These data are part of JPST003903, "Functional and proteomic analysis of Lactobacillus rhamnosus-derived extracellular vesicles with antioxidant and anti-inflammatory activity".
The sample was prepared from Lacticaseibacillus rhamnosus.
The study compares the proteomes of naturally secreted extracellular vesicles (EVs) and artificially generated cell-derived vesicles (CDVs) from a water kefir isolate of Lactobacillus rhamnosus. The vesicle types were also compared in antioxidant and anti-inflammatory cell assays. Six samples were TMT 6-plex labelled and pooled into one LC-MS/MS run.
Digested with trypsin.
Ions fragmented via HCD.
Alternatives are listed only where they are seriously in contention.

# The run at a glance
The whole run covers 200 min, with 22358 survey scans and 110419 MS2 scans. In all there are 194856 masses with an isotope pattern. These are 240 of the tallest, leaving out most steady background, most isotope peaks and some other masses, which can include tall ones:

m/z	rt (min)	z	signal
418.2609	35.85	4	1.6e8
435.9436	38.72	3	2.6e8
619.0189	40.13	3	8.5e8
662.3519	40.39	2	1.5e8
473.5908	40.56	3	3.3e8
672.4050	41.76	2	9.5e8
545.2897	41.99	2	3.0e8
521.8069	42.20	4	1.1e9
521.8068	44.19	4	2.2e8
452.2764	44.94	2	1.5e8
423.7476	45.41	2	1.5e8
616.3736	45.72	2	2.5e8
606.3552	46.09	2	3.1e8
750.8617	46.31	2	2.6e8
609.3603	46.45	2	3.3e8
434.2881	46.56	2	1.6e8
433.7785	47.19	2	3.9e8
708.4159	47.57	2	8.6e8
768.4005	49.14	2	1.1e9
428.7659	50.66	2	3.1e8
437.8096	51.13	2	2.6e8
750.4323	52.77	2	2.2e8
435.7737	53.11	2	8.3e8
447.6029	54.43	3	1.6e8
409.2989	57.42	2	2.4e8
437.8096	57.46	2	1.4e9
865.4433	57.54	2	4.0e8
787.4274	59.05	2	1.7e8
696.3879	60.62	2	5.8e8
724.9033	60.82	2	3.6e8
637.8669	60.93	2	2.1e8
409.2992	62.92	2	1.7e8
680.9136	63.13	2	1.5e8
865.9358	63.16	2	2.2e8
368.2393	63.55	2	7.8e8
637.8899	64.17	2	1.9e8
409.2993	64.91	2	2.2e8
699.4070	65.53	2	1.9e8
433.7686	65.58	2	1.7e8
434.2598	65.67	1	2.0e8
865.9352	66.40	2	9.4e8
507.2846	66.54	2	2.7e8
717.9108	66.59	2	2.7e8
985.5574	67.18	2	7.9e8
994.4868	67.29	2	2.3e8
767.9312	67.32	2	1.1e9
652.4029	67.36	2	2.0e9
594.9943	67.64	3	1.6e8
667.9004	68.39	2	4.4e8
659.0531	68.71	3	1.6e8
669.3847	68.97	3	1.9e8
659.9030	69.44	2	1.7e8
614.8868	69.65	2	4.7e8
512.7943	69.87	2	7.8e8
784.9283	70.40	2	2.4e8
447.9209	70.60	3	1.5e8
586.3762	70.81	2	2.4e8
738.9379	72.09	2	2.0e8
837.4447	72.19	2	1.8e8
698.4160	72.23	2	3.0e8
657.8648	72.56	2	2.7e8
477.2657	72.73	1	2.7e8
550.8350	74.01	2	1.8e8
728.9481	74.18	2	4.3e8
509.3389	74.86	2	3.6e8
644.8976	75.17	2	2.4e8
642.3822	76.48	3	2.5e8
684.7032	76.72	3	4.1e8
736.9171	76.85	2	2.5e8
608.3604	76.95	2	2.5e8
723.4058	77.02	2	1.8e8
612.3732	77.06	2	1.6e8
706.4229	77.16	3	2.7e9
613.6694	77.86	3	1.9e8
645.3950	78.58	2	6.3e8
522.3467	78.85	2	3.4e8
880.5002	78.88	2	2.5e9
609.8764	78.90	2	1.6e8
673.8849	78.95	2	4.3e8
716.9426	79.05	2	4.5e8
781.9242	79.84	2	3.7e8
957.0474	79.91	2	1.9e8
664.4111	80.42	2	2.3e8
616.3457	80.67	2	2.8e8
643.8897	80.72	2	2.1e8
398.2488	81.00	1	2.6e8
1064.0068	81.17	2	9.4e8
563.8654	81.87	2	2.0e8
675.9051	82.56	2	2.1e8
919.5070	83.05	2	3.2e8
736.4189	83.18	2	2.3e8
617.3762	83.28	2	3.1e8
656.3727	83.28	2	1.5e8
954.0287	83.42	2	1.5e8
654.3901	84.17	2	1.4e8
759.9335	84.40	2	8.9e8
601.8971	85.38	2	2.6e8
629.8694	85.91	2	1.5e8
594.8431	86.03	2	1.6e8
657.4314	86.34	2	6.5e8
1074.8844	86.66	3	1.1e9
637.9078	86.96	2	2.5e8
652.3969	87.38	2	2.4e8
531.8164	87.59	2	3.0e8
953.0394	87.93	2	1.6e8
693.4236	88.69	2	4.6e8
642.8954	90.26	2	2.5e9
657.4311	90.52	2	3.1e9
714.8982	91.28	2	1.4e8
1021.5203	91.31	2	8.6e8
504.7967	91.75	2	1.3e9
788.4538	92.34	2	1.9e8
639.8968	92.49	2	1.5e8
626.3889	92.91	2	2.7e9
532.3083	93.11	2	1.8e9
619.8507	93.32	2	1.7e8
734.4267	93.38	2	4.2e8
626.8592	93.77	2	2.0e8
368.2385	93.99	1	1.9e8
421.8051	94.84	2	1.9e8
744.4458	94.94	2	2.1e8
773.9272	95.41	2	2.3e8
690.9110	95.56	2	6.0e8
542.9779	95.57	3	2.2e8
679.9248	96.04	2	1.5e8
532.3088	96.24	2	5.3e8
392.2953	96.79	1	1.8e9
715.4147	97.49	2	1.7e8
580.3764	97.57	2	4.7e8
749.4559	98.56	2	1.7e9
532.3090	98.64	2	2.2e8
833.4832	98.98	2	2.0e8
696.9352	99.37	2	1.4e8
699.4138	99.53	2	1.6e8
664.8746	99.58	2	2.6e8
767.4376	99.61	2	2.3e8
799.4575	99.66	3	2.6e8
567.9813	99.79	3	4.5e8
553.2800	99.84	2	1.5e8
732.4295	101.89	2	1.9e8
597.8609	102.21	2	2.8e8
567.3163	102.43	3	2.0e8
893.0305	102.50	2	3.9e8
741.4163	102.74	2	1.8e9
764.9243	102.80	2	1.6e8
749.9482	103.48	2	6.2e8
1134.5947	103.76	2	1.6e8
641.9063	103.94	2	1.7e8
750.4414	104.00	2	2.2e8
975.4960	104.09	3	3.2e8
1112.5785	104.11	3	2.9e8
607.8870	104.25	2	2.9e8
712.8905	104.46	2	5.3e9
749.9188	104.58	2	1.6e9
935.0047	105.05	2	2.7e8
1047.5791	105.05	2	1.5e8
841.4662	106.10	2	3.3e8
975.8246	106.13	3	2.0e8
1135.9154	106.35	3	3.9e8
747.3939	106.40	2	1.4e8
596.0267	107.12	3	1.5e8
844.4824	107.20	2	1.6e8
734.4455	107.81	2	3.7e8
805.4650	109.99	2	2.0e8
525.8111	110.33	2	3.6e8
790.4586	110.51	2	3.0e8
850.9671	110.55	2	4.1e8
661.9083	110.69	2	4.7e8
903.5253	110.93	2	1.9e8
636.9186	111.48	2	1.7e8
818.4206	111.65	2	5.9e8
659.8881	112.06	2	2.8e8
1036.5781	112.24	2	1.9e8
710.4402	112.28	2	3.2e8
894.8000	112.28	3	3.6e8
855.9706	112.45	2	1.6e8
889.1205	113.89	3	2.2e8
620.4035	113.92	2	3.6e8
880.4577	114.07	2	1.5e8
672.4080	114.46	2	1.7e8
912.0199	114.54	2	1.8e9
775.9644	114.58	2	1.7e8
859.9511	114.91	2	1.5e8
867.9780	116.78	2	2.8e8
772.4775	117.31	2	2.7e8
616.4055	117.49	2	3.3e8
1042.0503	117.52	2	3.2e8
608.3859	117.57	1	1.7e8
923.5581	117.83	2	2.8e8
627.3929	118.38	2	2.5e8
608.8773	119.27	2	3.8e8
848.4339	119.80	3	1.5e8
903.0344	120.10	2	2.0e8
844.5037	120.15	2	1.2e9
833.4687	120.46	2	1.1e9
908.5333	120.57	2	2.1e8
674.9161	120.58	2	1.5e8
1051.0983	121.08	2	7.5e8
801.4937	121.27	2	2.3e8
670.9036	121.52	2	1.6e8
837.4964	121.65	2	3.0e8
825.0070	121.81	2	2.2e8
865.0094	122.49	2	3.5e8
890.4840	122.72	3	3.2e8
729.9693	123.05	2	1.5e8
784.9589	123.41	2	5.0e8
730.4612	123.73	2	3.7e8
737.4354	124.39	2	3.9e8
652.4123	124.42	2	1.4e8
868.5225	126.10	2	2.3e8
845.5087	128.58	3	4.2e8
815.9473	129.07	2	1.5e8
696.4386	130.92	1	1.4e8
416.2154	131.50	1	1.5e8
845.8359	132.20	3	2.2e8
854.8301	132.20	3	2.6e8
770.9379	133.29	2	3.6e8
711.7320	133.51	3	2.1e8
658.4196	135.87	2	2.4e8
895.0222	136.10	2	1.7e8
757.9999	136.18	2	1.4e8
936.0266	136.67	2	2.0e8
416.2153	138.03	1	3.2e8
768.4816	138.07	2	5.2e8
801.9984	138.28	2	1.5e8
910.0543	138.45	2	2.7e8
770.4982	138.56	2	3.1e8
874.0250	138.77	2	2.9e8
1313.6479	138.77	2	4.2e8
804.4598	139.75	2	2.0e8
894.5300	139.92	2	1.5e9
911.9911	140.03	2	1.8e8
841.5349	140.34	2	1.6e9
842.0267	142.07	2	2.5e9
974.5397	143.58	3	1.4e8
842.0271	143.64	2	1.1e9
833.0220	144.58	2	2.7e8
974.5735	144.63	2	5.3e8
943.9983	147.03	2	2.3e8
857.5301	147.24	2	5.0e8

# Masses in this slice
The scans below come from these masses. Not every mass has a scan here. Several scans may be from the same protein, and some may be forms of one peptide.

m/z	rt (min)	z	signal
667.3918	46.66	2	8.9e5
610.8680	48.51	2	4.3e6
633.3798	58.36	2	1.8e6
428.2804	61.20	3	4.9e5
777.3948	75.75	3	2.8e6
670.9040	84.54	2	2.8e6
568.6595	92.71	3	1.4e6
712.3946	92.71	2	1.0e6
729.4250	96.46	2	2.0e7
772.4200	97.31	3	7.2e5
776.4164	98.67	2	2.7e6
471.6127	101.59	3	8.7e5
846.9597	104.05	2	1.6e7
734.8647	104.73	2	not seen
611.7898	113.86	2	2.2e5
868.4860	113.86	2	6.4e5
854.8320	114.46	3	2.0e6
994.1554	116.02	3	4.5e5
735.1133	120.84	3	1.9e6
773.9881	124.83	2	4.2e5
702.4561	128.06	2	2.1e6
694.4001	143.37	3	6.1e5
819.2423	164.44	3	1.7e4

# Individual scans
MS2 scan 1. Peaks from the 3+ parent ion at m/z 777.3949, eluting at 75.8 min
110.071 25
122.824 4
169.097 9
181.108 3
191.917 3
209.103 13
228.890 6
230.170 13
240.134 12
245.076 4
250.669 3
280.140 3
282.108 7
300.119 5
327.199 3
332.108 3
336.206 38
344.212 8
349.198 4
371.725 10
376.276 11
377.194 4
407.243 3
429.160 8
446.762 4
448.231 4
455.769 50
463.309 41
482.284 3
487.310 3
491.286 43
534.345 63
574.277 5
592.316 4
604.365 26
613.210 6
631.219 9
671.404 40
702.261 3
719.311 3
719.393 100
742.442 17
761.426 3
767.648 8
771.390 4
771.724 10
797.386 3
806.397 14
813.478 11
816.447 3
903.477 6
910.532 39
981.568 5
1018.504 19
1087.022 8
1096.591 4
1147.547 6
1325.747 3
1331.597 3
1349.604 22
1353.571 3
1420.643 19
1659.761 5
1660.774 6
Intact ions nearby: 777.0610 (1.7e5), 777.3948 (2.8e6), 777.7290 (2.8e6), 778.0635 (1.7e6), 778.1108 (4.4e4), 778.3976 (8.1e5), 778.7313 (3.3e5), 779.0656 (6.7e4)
Peptide: [+229.1629]-NFIDPSDESDAPAAHASK[+229.1629] (confidence 0.99)
From: SbcC family exonuclease (BWR10_03130, A0AAX0K689)
Peaks accounted for: 110.071 [imm H], 169.097 [int AP], 181.108 [int AH-CO], 209.103 [int AH], 230.170 [tag ion], 240.134 [int APA], 245.076 [int DE], 280.140 [int AAH], 282.108 [int DPS-H2O], 300.119 [int DPS], 327.199 [y_4-H2O++], 332.108 [int SDE], 336.206 [y_4++], 344.212 [b_1], 371.725 [y_5++], 376.276 [y_1], 377.194 [int PAAH], 407.243 [y_6++], 429.160 [int PSDE], 446.762 [y_7-H2O++], 448.231 [int PAAHA], 455.769 [y_7++], 463.309 [y_2], 482.284 [y_8-H2O++], 491.286 [b_2], 534.345 [y_3], 592.316 [y_10++], 604.365 [b_3], 631.219 [int PSDESD], 671.404 [y_4], 719.393 [b_4], 742.442 [y_5], 771.390 [precursor-H2O+++], 771.724 [precursor-NH3+++], 797.386 [y_14-H2O++], 806.397 [y_14++], 813.478 [y_6], 816.447 [b_5], 903.477 [b_6], 910.532 [y_7], 981.568 [y_8], 1018.504 [b_7], 1096.591 [y_9], 1147.547 [b_8], 1331.597 [b_10-H2O], 1349.604 [b_10], 1420.643 [b_11], 1659.761 [b_14], 1660.774 [b_14 M+1]

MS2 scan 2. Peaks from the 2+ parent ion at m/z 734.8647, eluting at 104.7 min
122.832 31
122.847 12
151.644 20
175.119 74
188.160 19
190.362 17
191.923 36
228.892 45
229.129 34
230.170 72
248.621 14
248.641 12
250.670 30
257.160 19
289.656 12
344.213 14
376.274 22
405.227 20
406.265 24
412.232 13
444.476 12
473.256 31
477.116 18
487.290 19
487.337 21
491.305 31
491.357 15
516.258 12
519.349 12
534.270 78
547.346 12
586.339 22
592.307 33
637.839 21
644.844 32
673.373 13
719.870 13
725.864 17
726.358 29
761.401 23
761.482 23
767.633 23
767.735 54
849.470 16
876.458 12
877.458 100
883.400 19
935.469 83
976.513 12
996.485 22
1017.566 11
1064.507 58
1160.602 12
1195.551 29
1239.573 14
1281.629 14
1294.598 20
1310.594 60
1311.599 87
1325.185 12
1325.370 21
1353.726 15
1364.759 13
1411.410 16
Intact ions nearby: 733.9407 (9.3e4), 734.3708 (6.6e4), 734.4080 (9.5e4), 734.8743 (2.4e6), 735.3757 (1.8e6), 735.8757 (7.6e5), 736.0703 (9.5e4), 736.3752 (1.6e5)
Peptide: [+229.1629]-NELSFDEMVR (confidence 0.90)
From: Putative undecaprenyl-phosphate glycosyl-1-phosphate transferase (Q93NA0)
Peaks accounted for: 175.119 [y_1], 230.170 [tag ion], 257.160 [y_2-NH3], 344.213 [b_1], 405.227 [y_3], 473.256 [b_2], 516.258 [y_4-H2O], 534.270 [y_4], 586.339 [b_3], 673.373 [b_4], 725.864 [precursor-H2O++], 726.358 [precursor-NH3++], 883.400 [y_7], 935.469 [b_6], 996.485 [y_8], 1064.507 [b_7], 1195.551 [b_8]

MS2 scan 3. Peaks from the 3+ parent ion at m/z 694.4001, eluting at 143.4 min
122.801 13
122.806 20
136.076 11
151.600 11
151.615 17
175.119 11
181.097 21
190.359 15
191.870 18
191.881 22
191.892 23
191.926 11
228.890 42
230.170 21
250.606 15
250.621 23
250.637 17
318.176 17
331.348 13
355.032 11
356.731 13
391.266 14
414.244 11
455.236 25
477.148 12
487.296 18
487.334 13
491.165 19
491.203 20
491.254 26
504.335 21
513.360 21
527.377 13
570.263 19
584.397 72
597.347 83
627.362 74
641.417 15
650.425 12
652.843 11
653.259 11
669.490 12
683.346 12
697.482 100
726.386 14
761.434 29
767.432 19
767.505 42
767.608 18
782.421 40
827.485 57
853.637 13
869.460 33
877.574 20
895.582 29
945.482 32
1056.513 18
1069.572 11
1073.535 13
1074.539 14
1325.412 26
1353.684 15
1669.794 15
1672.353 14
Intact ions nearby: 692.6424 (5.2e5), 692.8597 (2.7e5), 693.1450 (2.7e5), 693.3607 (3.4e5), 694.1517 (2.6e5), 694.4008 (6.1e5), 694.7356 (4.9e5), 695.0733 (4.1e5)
Peptide: [+229.1629]-IVGAAADLASLSAALSHQR isolated at M+1 (confidence 0.65); or something unlisted (confidence 0.35)
From: Transcriptional regulator MtlR (mtlR_1, A0A6N2XVT3), if the peptide is right
Peaks accounted for: 175.119 [y_1], 230.170 [tag ion], 627.362 [y_12++], 641.417 [b_5], 782.421 [y_7], 827.485 [b_7], 869.460 [y_8], 1069.572 [y_10]

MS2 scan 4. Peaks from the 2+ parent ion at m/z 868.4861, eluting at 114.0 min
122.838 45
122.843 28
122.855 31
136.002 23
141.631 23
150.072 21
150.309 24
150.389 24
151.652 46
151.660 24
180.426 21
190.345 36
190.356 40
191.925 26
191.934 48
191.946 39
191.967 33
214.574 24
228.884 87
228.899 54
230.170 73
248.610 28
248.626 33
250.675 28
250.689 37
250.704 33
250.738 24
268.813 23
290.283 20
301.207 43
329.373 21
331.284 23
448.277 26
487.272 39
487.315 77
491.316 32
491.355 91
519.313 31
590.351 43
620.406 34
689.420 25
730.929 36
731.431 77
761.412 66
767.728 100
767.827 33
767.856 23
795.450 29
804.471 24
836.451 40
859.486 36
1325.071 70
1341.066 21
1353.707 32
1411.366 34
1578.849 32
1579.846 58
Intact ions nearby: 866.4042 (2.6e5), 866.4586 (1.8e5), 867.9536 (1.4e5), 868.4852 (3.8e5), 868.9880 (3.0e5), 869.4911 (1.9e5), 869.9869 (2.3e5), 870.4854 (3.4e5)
Peptide: [+229.1629]-AFAAVLK[+229.1629]GEDEQ (confidence 0.75); or something unlisted (confidence 0.25)
From: TIGR02452 family protein (E6L36_03675, A0A508Z5X8), if the peptide is right
Peaks accounted for: 230.170 [tag ion], 301.207 [b_1], 448.277 [b_2], 491.316 [a_3], 519.313 [b_3], 590.351 [b_4], 689.420 [b_5], 730.929 [b_10++], 795.450 [b_11++], 859.486 [precursor-H2O++]

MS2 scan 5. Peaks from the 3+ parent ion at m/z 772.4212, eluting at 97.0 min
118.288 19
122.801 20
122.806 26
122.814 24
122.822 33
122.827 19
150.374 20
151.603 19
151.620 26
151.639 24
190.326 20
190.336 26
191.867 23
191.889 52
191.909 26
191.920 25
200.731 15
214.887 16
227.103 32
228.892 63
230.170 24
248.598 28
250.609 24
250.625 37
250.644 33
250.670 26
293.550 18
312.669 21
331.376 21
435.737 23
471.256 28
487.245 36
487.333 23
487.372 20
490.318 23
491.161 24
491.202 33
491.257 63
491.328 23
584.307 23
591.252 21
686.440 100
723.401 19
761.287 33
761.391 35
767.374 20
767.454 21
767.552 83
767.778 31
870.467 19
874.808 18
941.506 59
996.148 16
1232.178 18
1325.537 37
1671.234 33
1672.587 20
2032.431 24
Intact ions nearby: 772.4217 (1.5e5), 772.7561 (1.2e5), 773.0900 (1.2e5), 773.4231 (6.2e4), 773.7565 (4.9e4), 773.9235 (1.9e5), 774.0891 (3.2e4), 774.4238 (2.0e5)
Peptide: [+229.1629]-GAHEVFAPEYAEVPVNK[+229.1629] (confidence 0.90)
From: Uncharacterized protein (CYJ91_09925, A0AAP8LVR6)
Peaks accounted for: 230.170 [tag ion], 312.669 [b_4++], 435.737 [b_6++], 471.256 [b_7++], 490.318 [y_2], 584.307 [b_9++], 686.440 [y_4], 723.401 [b_5], 870.467 [b_6], 941.506 [b_7]

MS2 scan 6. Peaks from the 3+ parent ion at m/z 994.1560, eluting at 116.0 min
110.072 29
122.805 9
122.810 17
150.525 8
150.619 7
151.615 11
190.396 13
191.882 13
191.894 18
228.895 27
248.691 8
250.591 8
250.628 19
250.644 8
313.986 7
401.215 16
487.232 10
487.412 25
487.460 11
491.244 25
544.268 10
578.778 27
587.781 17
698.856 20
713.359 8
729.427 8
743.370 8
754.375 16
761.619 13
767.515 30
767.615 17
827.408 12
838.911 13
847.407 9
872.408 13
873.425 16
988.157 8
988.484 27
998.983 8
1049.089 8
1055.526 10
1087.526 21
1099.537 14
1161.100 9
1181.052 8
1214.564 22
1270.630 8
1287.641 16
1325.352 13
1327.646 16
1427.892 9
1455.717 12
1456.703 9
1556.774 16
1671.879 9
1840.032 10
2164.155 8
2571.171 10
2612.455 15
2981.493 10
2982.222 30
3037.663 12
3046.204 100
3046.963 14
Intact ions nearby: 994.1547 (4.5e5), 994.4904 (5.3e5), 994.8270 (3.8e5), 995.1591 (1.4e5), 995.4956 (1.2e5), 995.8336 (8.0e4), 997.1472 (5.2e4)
Peptide: [+229.1629]-EVYHDVDSLHTQIDNLEAEAAPER (confidence 0.99)
From: SbcC family exonuclease (BWR10_03130, A0AAX0K689)
Peaks accounted for: 110.072 [imm H], 401.215 [y_3], 544.268 [b_7++], 578.778 [b_8-H2O++], 587.781 [b_8++], 743.370 [y_7], 754.375 [b_11-H2O++], 827.408 [b_12++], 847.407 [y_15++], 872.408 [y_8], 873.425 [b_5], 988.157 [precursor-H2O+++], 988.484 [precursor-NH3+++], 1087.526 [b_7], 1099.537 [y_10], 1214.564 [y_11], 1287.641 [b_9], 1327.646 [y_12], 1455.717 [y_13]

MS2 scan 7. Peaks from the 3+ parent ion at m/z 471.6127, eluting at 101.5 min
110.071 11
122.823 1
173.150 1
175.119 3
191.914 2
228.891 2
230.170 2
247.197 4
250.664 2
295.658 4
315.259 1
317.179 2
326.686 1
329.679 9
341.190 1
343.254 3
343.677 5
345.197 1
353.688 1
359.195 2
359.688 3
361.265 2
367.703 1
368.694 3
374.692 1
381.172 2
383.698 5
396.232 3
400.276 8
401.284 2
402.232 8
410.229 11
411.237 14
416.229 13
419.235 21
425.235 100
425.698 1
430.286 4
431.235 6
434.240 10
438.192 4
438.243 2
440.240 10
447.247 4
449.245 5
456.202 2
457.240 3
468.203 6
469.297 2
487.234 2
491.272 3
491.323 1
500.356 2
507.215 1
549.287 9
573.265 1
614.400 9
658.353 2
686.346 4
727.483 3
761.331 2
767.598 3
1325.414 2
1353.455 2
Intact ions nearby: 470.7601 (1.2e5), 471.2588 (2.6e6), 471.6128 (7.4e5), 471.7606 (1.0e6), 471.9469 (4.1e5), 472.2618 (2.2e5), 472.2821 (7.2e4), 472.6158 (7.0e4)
Peptide: [+229.1629]-DFGHINVILR (confidence 0.90)
From: SbcC family exonuclease (BWR10_03130, A0AAX0K689)
Peaks accounted for: 110.071 [imm H], 175.119 [y_1], 230.170 [tag ion], 343.677 [b_4++], 345.197 [b_1], 401.284 [y_3], 457.240 [b_6++], 500.356 [y_4], 549.287 [b_3], 614.400 [y_5], 658.353 [a_4], 686.346 [b_4], 727.483 [y_6]

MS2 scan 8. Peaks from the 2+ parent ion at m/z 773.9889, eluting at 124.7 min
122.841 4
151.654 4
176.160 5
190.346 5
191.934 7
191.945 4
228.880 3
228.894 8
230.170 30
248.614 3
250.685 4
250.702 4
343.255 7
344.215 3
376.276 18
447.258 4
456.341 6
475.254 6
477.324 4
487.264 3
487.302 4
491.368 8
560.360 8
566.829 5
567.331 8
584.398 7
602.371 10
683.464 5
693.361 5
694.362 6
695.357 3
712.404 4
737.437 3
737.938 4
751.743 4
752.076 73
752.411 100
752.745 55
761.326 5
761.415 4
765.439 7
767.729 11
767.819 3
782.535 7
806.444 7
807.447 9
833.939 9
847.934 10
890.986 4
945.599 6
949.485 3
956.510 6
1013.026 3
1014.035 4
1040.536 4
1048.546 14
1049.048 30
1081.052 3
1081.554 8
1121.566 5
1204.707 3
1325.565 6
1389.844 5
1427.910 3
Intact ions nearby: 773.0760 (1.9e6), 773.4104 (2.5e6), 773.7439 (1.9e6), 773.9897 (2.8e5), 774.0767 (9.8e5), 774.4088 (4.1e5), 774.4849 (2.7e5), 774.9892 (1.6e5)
Peptide: [+229.1629]-LLQVVYPEK[+229.1629] (confidence 0.90)
From: S4 domain protein (LRLFYP97_01532, A0A6N2YK25)
Peaks accounted for: 230.170 [tag ion], 343.255 [b_1], 376.276 [y_1], 456.341 [b_2], 584.398 [b_3], 602.371 [y_3], 683.464 [b_4], 765.439 [y_4], 782.535 [b_5], 945.599 [b_6], 1204.707 [y_8]

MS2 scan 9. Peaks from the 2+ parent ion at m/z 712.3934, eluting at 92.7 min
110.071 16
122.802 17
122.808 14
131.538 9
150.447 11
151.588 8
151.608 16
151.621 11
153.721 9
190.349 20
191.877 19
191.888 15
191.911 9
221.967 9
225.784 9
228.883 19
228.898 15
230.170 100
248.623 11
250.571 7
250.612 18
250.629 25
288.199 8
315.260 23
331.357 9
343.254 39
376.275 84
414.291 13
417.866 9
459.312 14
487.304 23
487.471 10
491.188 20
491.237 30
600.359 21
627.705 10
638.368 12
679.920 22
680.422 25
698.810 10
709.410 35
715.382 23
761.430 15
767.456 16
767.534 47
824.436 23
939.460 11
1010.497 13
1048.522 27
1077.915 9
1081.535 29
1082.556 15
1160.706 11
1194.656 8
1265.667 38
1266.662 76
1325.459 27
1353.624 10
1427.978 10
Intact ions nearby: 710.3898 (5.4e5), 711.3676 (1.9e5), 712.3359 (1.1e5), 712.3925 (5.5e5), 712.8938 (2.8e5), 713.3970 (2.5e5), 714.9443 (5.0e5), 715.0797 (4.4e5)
Peptide: [+229.1629]-LAADDAFDK[+229.1629] (confidence 0.99)
From: SbcC family exonuclease (BWR10_03130, A0AAX0K689)
Peaks accounted for: 230.170 [tag ion], 315.260 [a_1], 343.254 [b_1], 376.275 [y_1], 414.291 [b_2], 600.359 [b_4], 638.368 [y_3], 709.410 [y_4], 715.382 [b_5], 824.436 [y_5], 939.460 [y_6], 1010.497 [y_7], 1048.522 [b_8], 1081.535 [y_8]

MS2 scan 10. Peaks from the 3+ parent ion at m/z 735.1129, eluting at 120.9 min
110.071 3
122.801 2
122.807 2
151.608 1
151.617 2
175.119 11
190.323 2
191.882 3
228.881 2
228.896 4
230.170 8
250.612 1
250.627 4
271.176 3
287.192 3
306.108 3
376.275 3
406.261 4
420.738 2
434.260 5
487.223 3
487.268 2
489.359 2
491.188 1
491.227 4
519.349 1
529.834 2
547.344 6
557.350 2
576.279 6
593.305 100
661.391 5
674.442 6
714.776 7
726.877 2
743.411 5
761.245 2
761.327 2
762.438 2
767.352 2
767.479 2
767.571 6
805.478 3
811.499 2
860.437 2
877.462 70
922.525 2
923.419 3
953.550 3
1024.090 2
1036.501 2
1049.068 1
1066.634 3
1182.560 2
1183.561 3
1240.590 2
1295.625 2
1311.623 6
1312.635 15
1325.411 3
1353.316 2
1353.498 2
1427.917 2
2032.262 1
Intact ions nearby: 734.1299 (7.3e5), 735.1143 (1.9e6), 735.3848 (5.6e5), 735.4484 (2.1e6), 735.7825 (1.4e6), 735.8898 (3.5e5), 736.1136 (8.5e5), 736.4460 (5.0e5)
Peptide: [+229.1629]-VIDGEPLLVVQHGQIK[+229.1629] (confidence 0.90)
From: DUF421 domain-containing protein (CYJ91_09985, A0AAP8LVN4)
Peaks accounted for: 110.071 [imm H], 230.170 [tag ion], 376.275 [y_1], 489.359 [y_2], 557.350 [b_3], 674.442 [y_4], 743.411 [b_5], 811.499 [y_5], 922.525 [y_6-NH3], 953.550 [b_7], 1066.634 [b_8]

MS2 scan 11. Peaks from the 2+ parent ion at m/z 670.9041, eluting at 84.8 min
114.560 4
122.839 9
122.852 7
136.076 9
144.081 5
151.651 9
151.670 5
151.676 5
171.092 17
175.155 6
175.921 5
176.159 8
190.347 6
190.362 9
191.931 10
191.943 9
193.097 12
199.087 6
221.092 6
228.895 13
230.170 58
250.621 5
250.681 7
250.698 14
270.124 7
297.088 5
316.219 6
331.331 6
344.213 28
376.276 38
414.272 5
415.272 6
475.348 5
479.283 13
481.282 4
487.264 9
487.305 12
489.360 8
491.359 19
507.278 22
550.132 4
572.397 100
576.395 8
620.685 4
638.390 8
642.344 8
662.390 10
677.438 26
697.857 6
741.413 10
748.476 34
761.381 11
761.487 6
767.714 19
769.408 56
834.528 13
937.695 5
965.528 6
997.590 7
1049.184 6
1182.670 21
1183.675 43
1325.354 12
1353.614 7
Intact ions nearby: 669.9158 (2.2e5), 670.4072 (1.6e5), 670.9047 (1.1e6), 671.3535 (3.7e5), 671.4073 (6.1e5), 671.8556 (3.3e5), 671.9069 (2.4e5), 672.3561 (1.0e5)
Peptide: [+229.1629]-NYYVPVK[+229.1629] (confidence 0.90)
From: Cytochrome ubiquinol oxidase subunit I (BWR10_10535, A0A2A5L7T8)
Peaks accounted for: 136.076 [imm Y], 230.170 [tag ion], 316.219 [a_1], 344.213 [b_1], 376.276 [y_1], 475.348 [y_2], 479.283 [a_2], 507.278 [b_2], 572.397 [y_3], 642.344 [a_3], 662.390 [precursor-NH3++], 741.413 [a_4], 769.408 [b_4], 834.528 [y_5], 965.528 [b_6], 997.590 [y_6]

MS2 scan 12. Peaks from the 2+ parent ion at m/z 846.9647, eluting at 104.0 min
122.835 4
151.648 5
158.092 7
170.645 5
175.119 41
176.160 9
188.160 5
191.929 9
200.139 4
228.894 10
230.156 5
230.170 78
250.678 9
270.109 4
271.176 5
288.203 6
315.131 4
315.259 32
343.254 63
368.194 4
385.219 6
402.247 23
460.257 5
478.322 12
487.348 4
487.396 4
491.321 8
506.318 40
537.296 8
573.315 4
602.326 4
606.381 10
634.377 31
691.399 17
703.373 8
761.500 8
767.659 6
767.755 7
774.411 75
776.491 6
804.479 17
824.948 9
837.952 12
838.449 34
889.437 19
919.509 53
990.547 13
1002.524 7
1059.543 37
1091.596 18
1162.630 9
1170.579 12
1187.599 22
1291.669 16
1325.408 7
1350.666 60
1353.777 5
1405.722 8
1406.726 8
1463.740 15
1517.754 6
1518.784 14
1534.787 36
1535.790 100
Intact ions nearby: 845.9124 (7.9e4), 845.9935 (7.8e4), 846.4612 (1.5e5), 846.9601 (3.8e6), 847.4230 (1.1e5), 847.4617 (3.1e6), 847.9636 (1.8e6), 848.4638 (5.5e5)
Peptide: [+229.1629]-LYQGIDATAENLR (confidence 0.99)
From: SbcC family exonuclease (BWR10_03130, A0AAX0K689)
Peaks accounted for: 158.092 [y_1-NH3], 175.119 [y_1], 230.170 [tag ion], 271.176 [y_2-NH3], 288.203 [y_2], 315.131 [int AEN], 315.259 [a_1], 343.254 [b_1], 385.219 [y_3-NH3], 402.247 [y_3], 478.322 [a_2], 506.318 [b_2], 602.326 [y_5], 606.381 [a_3], 634.377 [b_3], 691.399 [b_4], 703.373 [y_6], 774.411 [y_7], 776.491 [a_5], 804.479 [b_5], 837.952 [precursor-H2O++], 838.449 [precursor-NH3++], 889.437 [y_8], 919.509 [b_6], 990.547 [b_7], 1002.524 [y_9], 1059.543 [y_10], 1091.596 [b_8], 1162.630 [b_9], 1170.579 [y_11-NH3], 1187.599 [y_11], 1291.669 [b_10], 1350.666 [y_12], 1405.722 [b_11], 1406.726 [b_11 M+1]

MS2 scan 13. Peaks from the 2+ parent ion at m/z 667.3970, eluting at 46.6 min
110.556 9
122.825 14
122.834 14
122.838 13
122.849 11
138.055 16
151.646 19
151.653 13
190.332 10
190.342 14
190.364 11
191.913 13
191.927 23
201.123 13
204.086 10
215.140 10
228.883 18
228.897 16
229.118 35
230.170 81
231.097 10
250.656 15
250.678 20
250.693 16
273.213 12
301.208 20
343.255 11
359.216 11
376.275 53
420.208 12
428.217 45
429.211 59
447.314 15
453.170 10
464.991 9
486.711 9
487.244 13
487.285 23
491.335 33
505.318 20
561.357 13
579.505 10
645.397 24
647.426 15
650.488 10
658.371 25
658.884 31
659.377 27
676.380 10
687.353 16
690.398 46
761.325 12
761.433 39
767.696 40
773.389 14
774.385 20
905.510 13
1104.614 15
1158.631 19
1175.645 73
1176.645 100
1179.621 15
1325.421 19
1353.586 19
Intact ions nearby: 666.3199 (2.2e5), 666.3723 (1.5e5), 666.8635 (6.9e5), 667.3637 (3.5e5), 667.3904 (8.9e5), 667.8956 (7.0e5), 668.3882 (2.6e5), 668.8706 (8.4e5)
Peptide: [+229.1629]-AQEESIAK[+229.1629] (confidence 0.75); or something unlisted (confidence 0.25)
From: TIGR02452 family protein (E6L36_03675, A0A508Z5X8), if the peptide is right
Peaks accounted for: 230.170 [tag ion], 273.213 [a_1], 301.208 [b_1], 376.275 [y_1], 447.314 [y_2], 647.426 [y_4], 658.884 [precursor-NH3++], 687.353 [b_4], 774.385 [b_5], 905.510 [y_6]

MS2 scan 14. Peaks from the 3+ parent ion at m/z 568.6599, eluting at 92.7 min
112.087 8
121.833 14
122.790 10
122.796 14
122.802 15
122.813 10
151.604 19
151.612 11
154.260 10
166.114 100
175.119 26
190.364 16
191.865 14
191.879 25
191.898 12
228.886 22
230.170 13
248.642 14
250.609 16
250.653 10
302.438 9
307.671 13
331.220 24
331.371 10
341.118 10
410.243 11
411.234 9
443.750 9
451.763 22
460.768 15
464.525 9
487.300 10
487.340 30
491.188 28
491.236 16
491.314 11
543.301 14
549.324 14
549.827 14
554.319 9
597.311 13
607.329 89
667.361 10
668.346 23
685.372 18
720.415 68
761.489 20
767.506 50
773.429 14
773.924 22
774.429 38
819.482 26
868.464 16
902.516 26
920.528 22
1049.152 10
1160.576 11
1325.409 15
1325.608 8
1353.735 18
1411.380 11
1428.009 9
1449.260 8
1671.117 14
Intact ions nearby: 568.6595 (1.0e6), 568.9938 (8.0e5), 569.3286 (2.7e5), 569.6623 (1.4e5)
Peptide: [+229.1629]-YVDIVTVAAPDRR (confidence 0.99)
From: TIGR02452 family protein (E6L36_03675, A0A508Z5X8)
Peaks accounted for: 112.087 [imm R-NH3], 166.114 [y_2++], 175.119 [y_1], 230.170 [tag ion], 307.671 [y_5++], 331.220 [y_2], 543.301 [y_4], 549.324 [y_10++], 549.827 [y_10++ M+1], 597.311 [y_5-NH3], 607.329 [b_3], 667.361 [y_6-H2O], 668.346 [y_6-NH3], 685.372 [y_6], 720.415 [b_4], 819.482 [b_5], 868.464 [y_8-NH3], 902.516 [b_6-H2O], 920.528 [b_6]

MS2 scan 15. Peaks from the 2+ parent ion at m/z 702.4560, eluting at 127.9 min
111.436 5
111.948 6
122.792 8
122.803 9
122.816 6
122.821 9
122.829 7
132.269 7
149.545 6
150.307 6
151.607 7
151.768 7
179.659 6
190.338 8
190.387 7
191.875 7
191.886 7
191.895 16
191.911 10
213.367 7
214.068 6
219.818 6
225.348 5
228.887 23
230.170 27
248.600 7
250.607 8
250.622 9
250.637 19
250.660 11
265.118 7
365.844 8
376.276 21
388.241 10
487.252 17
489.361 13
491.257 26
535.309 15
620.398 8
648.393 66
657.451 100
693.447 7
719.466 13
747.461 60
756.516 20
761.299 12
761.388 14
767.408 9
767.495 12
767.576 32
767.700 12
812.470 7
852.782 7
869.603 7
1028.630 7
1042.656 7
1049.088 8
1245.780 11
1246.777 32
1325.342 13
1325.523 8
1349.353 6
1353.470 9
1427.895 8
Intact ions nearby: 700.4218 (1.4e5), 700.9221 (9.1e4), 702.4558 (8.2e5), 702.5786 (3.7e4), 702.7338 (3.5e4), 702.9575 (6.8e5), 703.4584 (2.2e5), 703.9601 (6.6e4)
Peptide: [+229.1629]-GTFLVPALK[+229.1629] (confidence 0.99)
From: TIGR02452 family protein (E6L36_03675, A0A508Z5X8)
Peaks accounted for: 230.170 [tag ion], 376.276 [y_1], 388.241 [b_2], 489.361 [y_2], 535.309 [b_3], 620.398 [a_4], 648.393 [b_4], 657.451 [y_4], 693.447 [precursor-H2O++], 719.466 [a_5], 747.461 [b_5], 756.516 [y_5], 869.603 [y_6], 1028.630 [b_8]

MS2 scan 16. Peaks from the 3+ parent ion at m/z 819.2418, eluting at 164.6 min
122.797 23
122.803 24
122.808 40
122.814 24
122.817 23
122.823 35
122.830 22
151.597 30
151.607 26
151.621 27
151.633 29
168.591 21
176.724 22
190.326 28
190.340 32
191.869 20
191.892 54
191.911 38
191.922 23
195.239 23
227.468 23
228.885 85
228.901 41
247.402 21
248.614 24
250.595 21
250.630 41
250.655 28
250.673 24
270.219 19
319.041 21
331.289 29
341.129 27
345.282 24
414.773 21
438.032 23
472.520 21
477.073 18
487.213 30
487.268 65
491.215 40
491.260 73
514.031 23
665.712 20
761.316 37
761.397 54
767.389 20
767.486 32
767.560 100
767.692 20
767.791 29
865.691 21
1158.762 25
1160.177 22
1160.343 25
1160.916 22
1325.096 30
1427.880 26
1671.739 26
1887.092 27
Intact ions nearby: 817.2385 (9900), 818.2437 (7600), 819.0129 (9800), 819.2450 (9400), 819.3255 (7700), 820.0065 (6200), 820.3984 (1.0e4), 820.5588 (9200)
Peptide: not identified

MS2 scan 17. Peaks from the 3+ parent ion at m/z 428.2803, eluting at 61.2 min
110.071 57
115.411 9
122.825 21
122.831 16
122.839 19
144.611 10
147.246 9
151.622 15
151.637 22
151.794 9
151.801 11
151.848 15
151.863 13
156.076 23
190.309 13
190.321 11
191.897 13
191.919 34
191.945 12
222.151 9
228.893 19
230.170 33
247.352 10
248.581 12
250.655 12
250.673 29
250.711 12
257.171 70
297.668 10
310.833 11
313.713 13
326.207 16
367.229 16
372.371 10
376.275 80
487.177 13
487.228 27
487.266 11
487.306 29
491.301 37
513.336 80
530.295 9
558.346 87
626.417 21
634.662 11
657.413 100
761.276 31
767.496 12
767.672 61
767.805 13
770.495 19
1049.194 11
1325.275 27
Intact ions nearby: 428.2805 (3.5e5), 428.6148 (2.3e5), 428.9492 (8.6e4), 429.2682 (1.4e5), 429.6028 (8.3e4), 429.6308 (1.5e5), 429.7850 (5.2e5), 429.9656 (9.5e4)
Peptide: [+229.1629]-VSAAVIHK[+229.1629] (confidence 0.75); or something unlisted (confidence 0.25)
From: S4 domain protein (LRLFYP97_01532, A0A6N2YK25), if the peptide is right
Peaks accounted for: 110.071 [imm H], 230.170 [tag ion], 257.171 [y_2++], 313.713 [y_3++], 376.275 [y_1], 487.306 [b_3], 513.336 [y_2], 558.346 [b_4], 626.417 [y_3], 657.413 [b_5], 770.495 [b_6]

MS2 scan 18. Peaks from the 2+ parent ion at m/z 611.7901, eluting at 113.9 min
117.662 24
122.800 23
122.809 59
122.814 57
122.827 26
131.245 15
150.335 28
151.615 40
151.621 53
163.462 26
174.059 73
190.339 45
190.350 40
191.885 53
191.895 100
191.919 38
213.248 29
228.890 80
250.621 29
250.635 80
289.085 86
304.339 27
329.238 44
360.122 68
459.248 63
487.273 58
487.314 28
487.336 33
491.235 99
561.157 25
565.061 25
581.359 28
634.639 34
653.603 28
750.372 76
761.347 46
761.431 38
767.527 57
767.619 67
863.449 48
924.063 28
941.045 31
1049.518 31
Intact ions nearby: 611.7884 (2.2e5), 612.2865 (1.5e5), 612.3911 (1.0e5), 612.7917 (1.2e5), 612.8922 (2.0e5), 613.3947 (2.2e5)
Peptide: [+42.0106]-MDAIYQHFR (confidence 0.60); or something unlisted (confidence 0.40)
From: S4 domain protein (LRLFYP97_01532, A0A6N2YK25), if the peptide is right
Peaks accounted for: 174.059 [b_1], 289.085 [b_2], 360.122 [b_3], 459.248 [y_3], 750.372 [y_5], 863.449 [y_6], 1049.518 [y_8]

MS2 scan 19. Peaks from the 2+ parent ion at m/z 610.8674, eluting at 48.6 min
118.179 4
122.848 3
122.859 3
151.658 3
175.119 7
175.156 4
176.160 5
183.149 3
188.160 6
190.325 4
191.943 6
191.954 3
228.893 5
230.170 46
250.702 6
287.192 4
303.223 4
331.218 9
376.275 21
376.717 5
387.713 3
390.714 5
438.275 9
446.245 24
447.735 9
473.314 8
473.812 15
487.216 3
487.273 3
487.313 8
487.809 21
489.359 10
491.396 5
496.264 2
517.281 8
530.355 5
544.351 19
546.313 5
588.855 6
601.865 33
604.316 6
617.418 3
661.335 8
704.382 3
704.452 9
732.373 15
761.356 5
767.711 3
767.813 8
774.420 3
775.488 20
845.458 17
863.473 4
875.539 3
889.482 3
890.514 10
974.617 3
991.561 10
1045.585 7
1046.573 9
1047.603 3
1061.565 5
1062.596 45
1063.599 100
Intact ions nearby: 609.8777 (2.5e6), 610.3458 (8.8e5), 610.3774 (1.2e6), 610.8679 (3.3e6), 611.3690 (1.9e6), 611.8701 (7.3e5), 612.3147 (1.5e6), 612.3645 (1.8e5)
Peptide: [+229.1629]-TDASQLK[+229.1629] (confidence 0.99)
From: SbcC family exonuclease (BWR10_03130, A0AAX0K689)
Peaks accounted for: 230.170 [tag ion], 303.223 [a_1], 331.218 [b_1], 376.275 [y_1], 446.245 [b_2], 489.359 [y_2], 517.281 [b_3], 601.865 [precursor-H2O++], 604.316 [b_4], 617.418 [y_3], 704.382 [a_5], 704.452 [y_4], 732.373 [b_5], 775.488 [y_5], 845.458 [b_6], 890.514 [y_6]

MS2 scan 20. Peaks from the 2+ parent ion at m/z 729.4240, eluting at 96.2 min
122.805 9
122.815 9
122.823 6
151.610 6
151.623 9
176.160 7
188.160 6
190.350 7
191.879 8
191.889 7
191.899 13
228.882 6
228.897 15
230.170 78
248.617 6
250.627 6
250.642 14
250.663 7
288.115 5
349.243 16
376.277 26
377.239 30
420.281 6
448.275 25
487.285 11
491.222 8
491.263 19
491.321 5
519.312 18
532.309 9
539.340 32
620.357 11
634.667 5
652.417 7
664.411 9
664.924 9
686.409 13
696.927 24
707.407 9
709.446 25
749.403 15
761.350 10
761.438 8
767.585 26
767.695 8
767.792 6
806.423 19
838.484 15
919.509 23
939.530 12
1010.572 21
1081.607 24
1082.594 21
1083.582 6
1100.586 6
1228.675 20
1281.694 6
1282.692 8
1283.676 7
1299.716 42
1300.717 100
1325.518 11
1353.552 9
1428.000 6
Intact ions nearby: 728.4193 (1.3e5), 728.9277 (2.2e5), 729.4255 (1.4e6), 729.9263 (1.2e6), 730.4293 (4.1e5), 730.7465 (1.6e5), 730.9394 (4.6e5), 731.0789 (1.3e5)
Peptide: [+229.1629]-FAATEGIYK[+229.1629] (confidence 0.99)
From: Cytochrome ubiquinol oxidase subunit I (BWR10_10535, A0A2A5L7T8)
Peaks accounted for: 230.170 [tag ion], 349.243 [a_1], 376.277 [y_1], 377.239 [b_1], 420.281 [a_2], 448.275 [b_2], 491.321 [a_3], 519.312 [b_3], 532.309 [y_8-H2O++], 539.340 [y_2], 620.357 [b_4], 652.417 [y_3], 709.446 [y_4], 749.403 [b_5], 806.423 [b_6], 838.484 [y_5], 919.509 [b_7], 939.530 [y_6], 1010.572 [y_7], 1081.607 [y_8]

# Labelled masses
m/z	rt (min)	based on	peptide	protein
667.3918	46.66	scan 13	[+229.1629]-AQEESIAK[+229.1629] (uncertain)	TIGR02452 family protein (A0A508Z5X8), if the peptide is right
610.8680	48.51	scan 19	[+229.1629]-TDASQLK[+229.1629]	SbcC family exonuclease (A0AAX0K689)
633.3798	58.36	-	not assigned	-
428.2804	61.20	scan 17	[+229.1629]-VSAAVIHK[+229.1629] (uncertain)	S4 domain protein (A0A6N2YK25), if the peptide is right
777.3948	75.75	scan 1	[+229.1629]-NFIDPSDESDAPAAHASK[+229.1629]	SbcC family exonuclease (A0AAX0K689)
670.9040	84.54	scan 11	[+229.1629]-NYYVPVK[+229.1629]	Cytochrome ubiquinol oxidase subunit I (A0A2A5L7T8)
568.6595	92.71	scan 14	[+229.1629]-YVDIVTVAAPDRR	TIGR02452 family protein (A0A508Z5X8)
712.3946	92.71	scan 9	[+229.1629]-LAADDAFDK[+229.1629]	SbcC family exonuclease (A0AAX0K689)
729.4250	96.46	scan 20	[+229.1629]-FAATEGIYK[+229.1629]	Cytochrome ubiquinol oxidase subunit I (A0A2A5L7T8)
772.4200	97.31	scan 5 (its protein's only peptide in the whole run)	[+229.1629]-GAHEVFAPEYAEVPVNK[+229.1629]	Uncharacterized protein (A0AAP8LVR6) (rests on one peptide)
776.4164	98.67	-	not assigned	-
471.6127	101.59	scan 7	[+229.1629]-DFGHINVILR	SbcC family exonuclease (A0AAX0K689)
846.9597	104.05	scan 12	[+229.1629]-LYQGIDATAENLR	SbcC family exonuclease (A0AAX0K689)
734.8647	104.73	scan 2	[+229.1629]-NELSFDEMVR	Putative undecaprenyl-phosphate glycosyl-1-phosphate transferase (Q93NA0)
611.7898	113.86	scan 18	[+42.0106]-MDAIYQHFR (uncertain)	S4 domain protein (A0A6N2YK25), if the peptide is right
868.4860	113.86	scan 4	[+229.1629]-AFAAVLK[+229.1629]GEDEQ (uncertain)	TIGR02452 family protein (A0A508Z5X8), if the peptide is right
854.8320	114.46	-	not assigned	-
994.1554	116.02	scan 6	[+229.1629]-EVYHDVDSLHTQIDNLEAEAAPER	SbcC family exonuclease (A0AAX0K689)
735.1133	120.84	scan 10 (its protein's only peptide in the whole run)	[+229.1629]-VIDGEPLLVVQHGQIK[+229.1629]	DUF421 domain-containing protein (A0AAP8LVN4) (rests on one peptide)
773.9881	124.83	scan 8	[+229.1629]-LLQVVYPEK[+229.1629]	S4 domain protein (A0A6N2YK25)
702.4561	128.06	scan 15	[+229.1629]-GTFLVPALK[+229.1629]	TIGR02452 family protein (A0A508Z5X8)
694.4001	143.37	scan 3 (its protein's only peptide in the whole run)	[+229.1629]-IVGAAADLASLSAALSHQR isolated at M+1 (uncertain)	Transcriptional regulator MtlR (A0A6N2XVT3), if the peptide is right (rests on one peptide)
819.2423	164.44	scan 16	not assigned	-

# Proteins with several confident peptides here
- Scans 1, 6, 7, 9, 12 and 19: 6 peptides of SbcC family exonuclease (BWR10_03130, A0AAX0K689). These scans cover residues 29-41, 99-108, 145-168, 184-208 and 216-224 of its 277 residues.
- Scans 11 and 20: 2 peptides of Cytochrome ubiquinol oxidase subunit I (BWR10_10535, A0A2A5L7T8). These scans cover residues 256-264 and 326-332 of its 474 residues.
- Scans 14 and 15: 2 peptides of TIGR02452 family protein (E6L36_03675, A0A508Z5X8). These scans cover residues 90-98 and 142-154 of its 249 residues. Scans 4 and 13 may belong here too.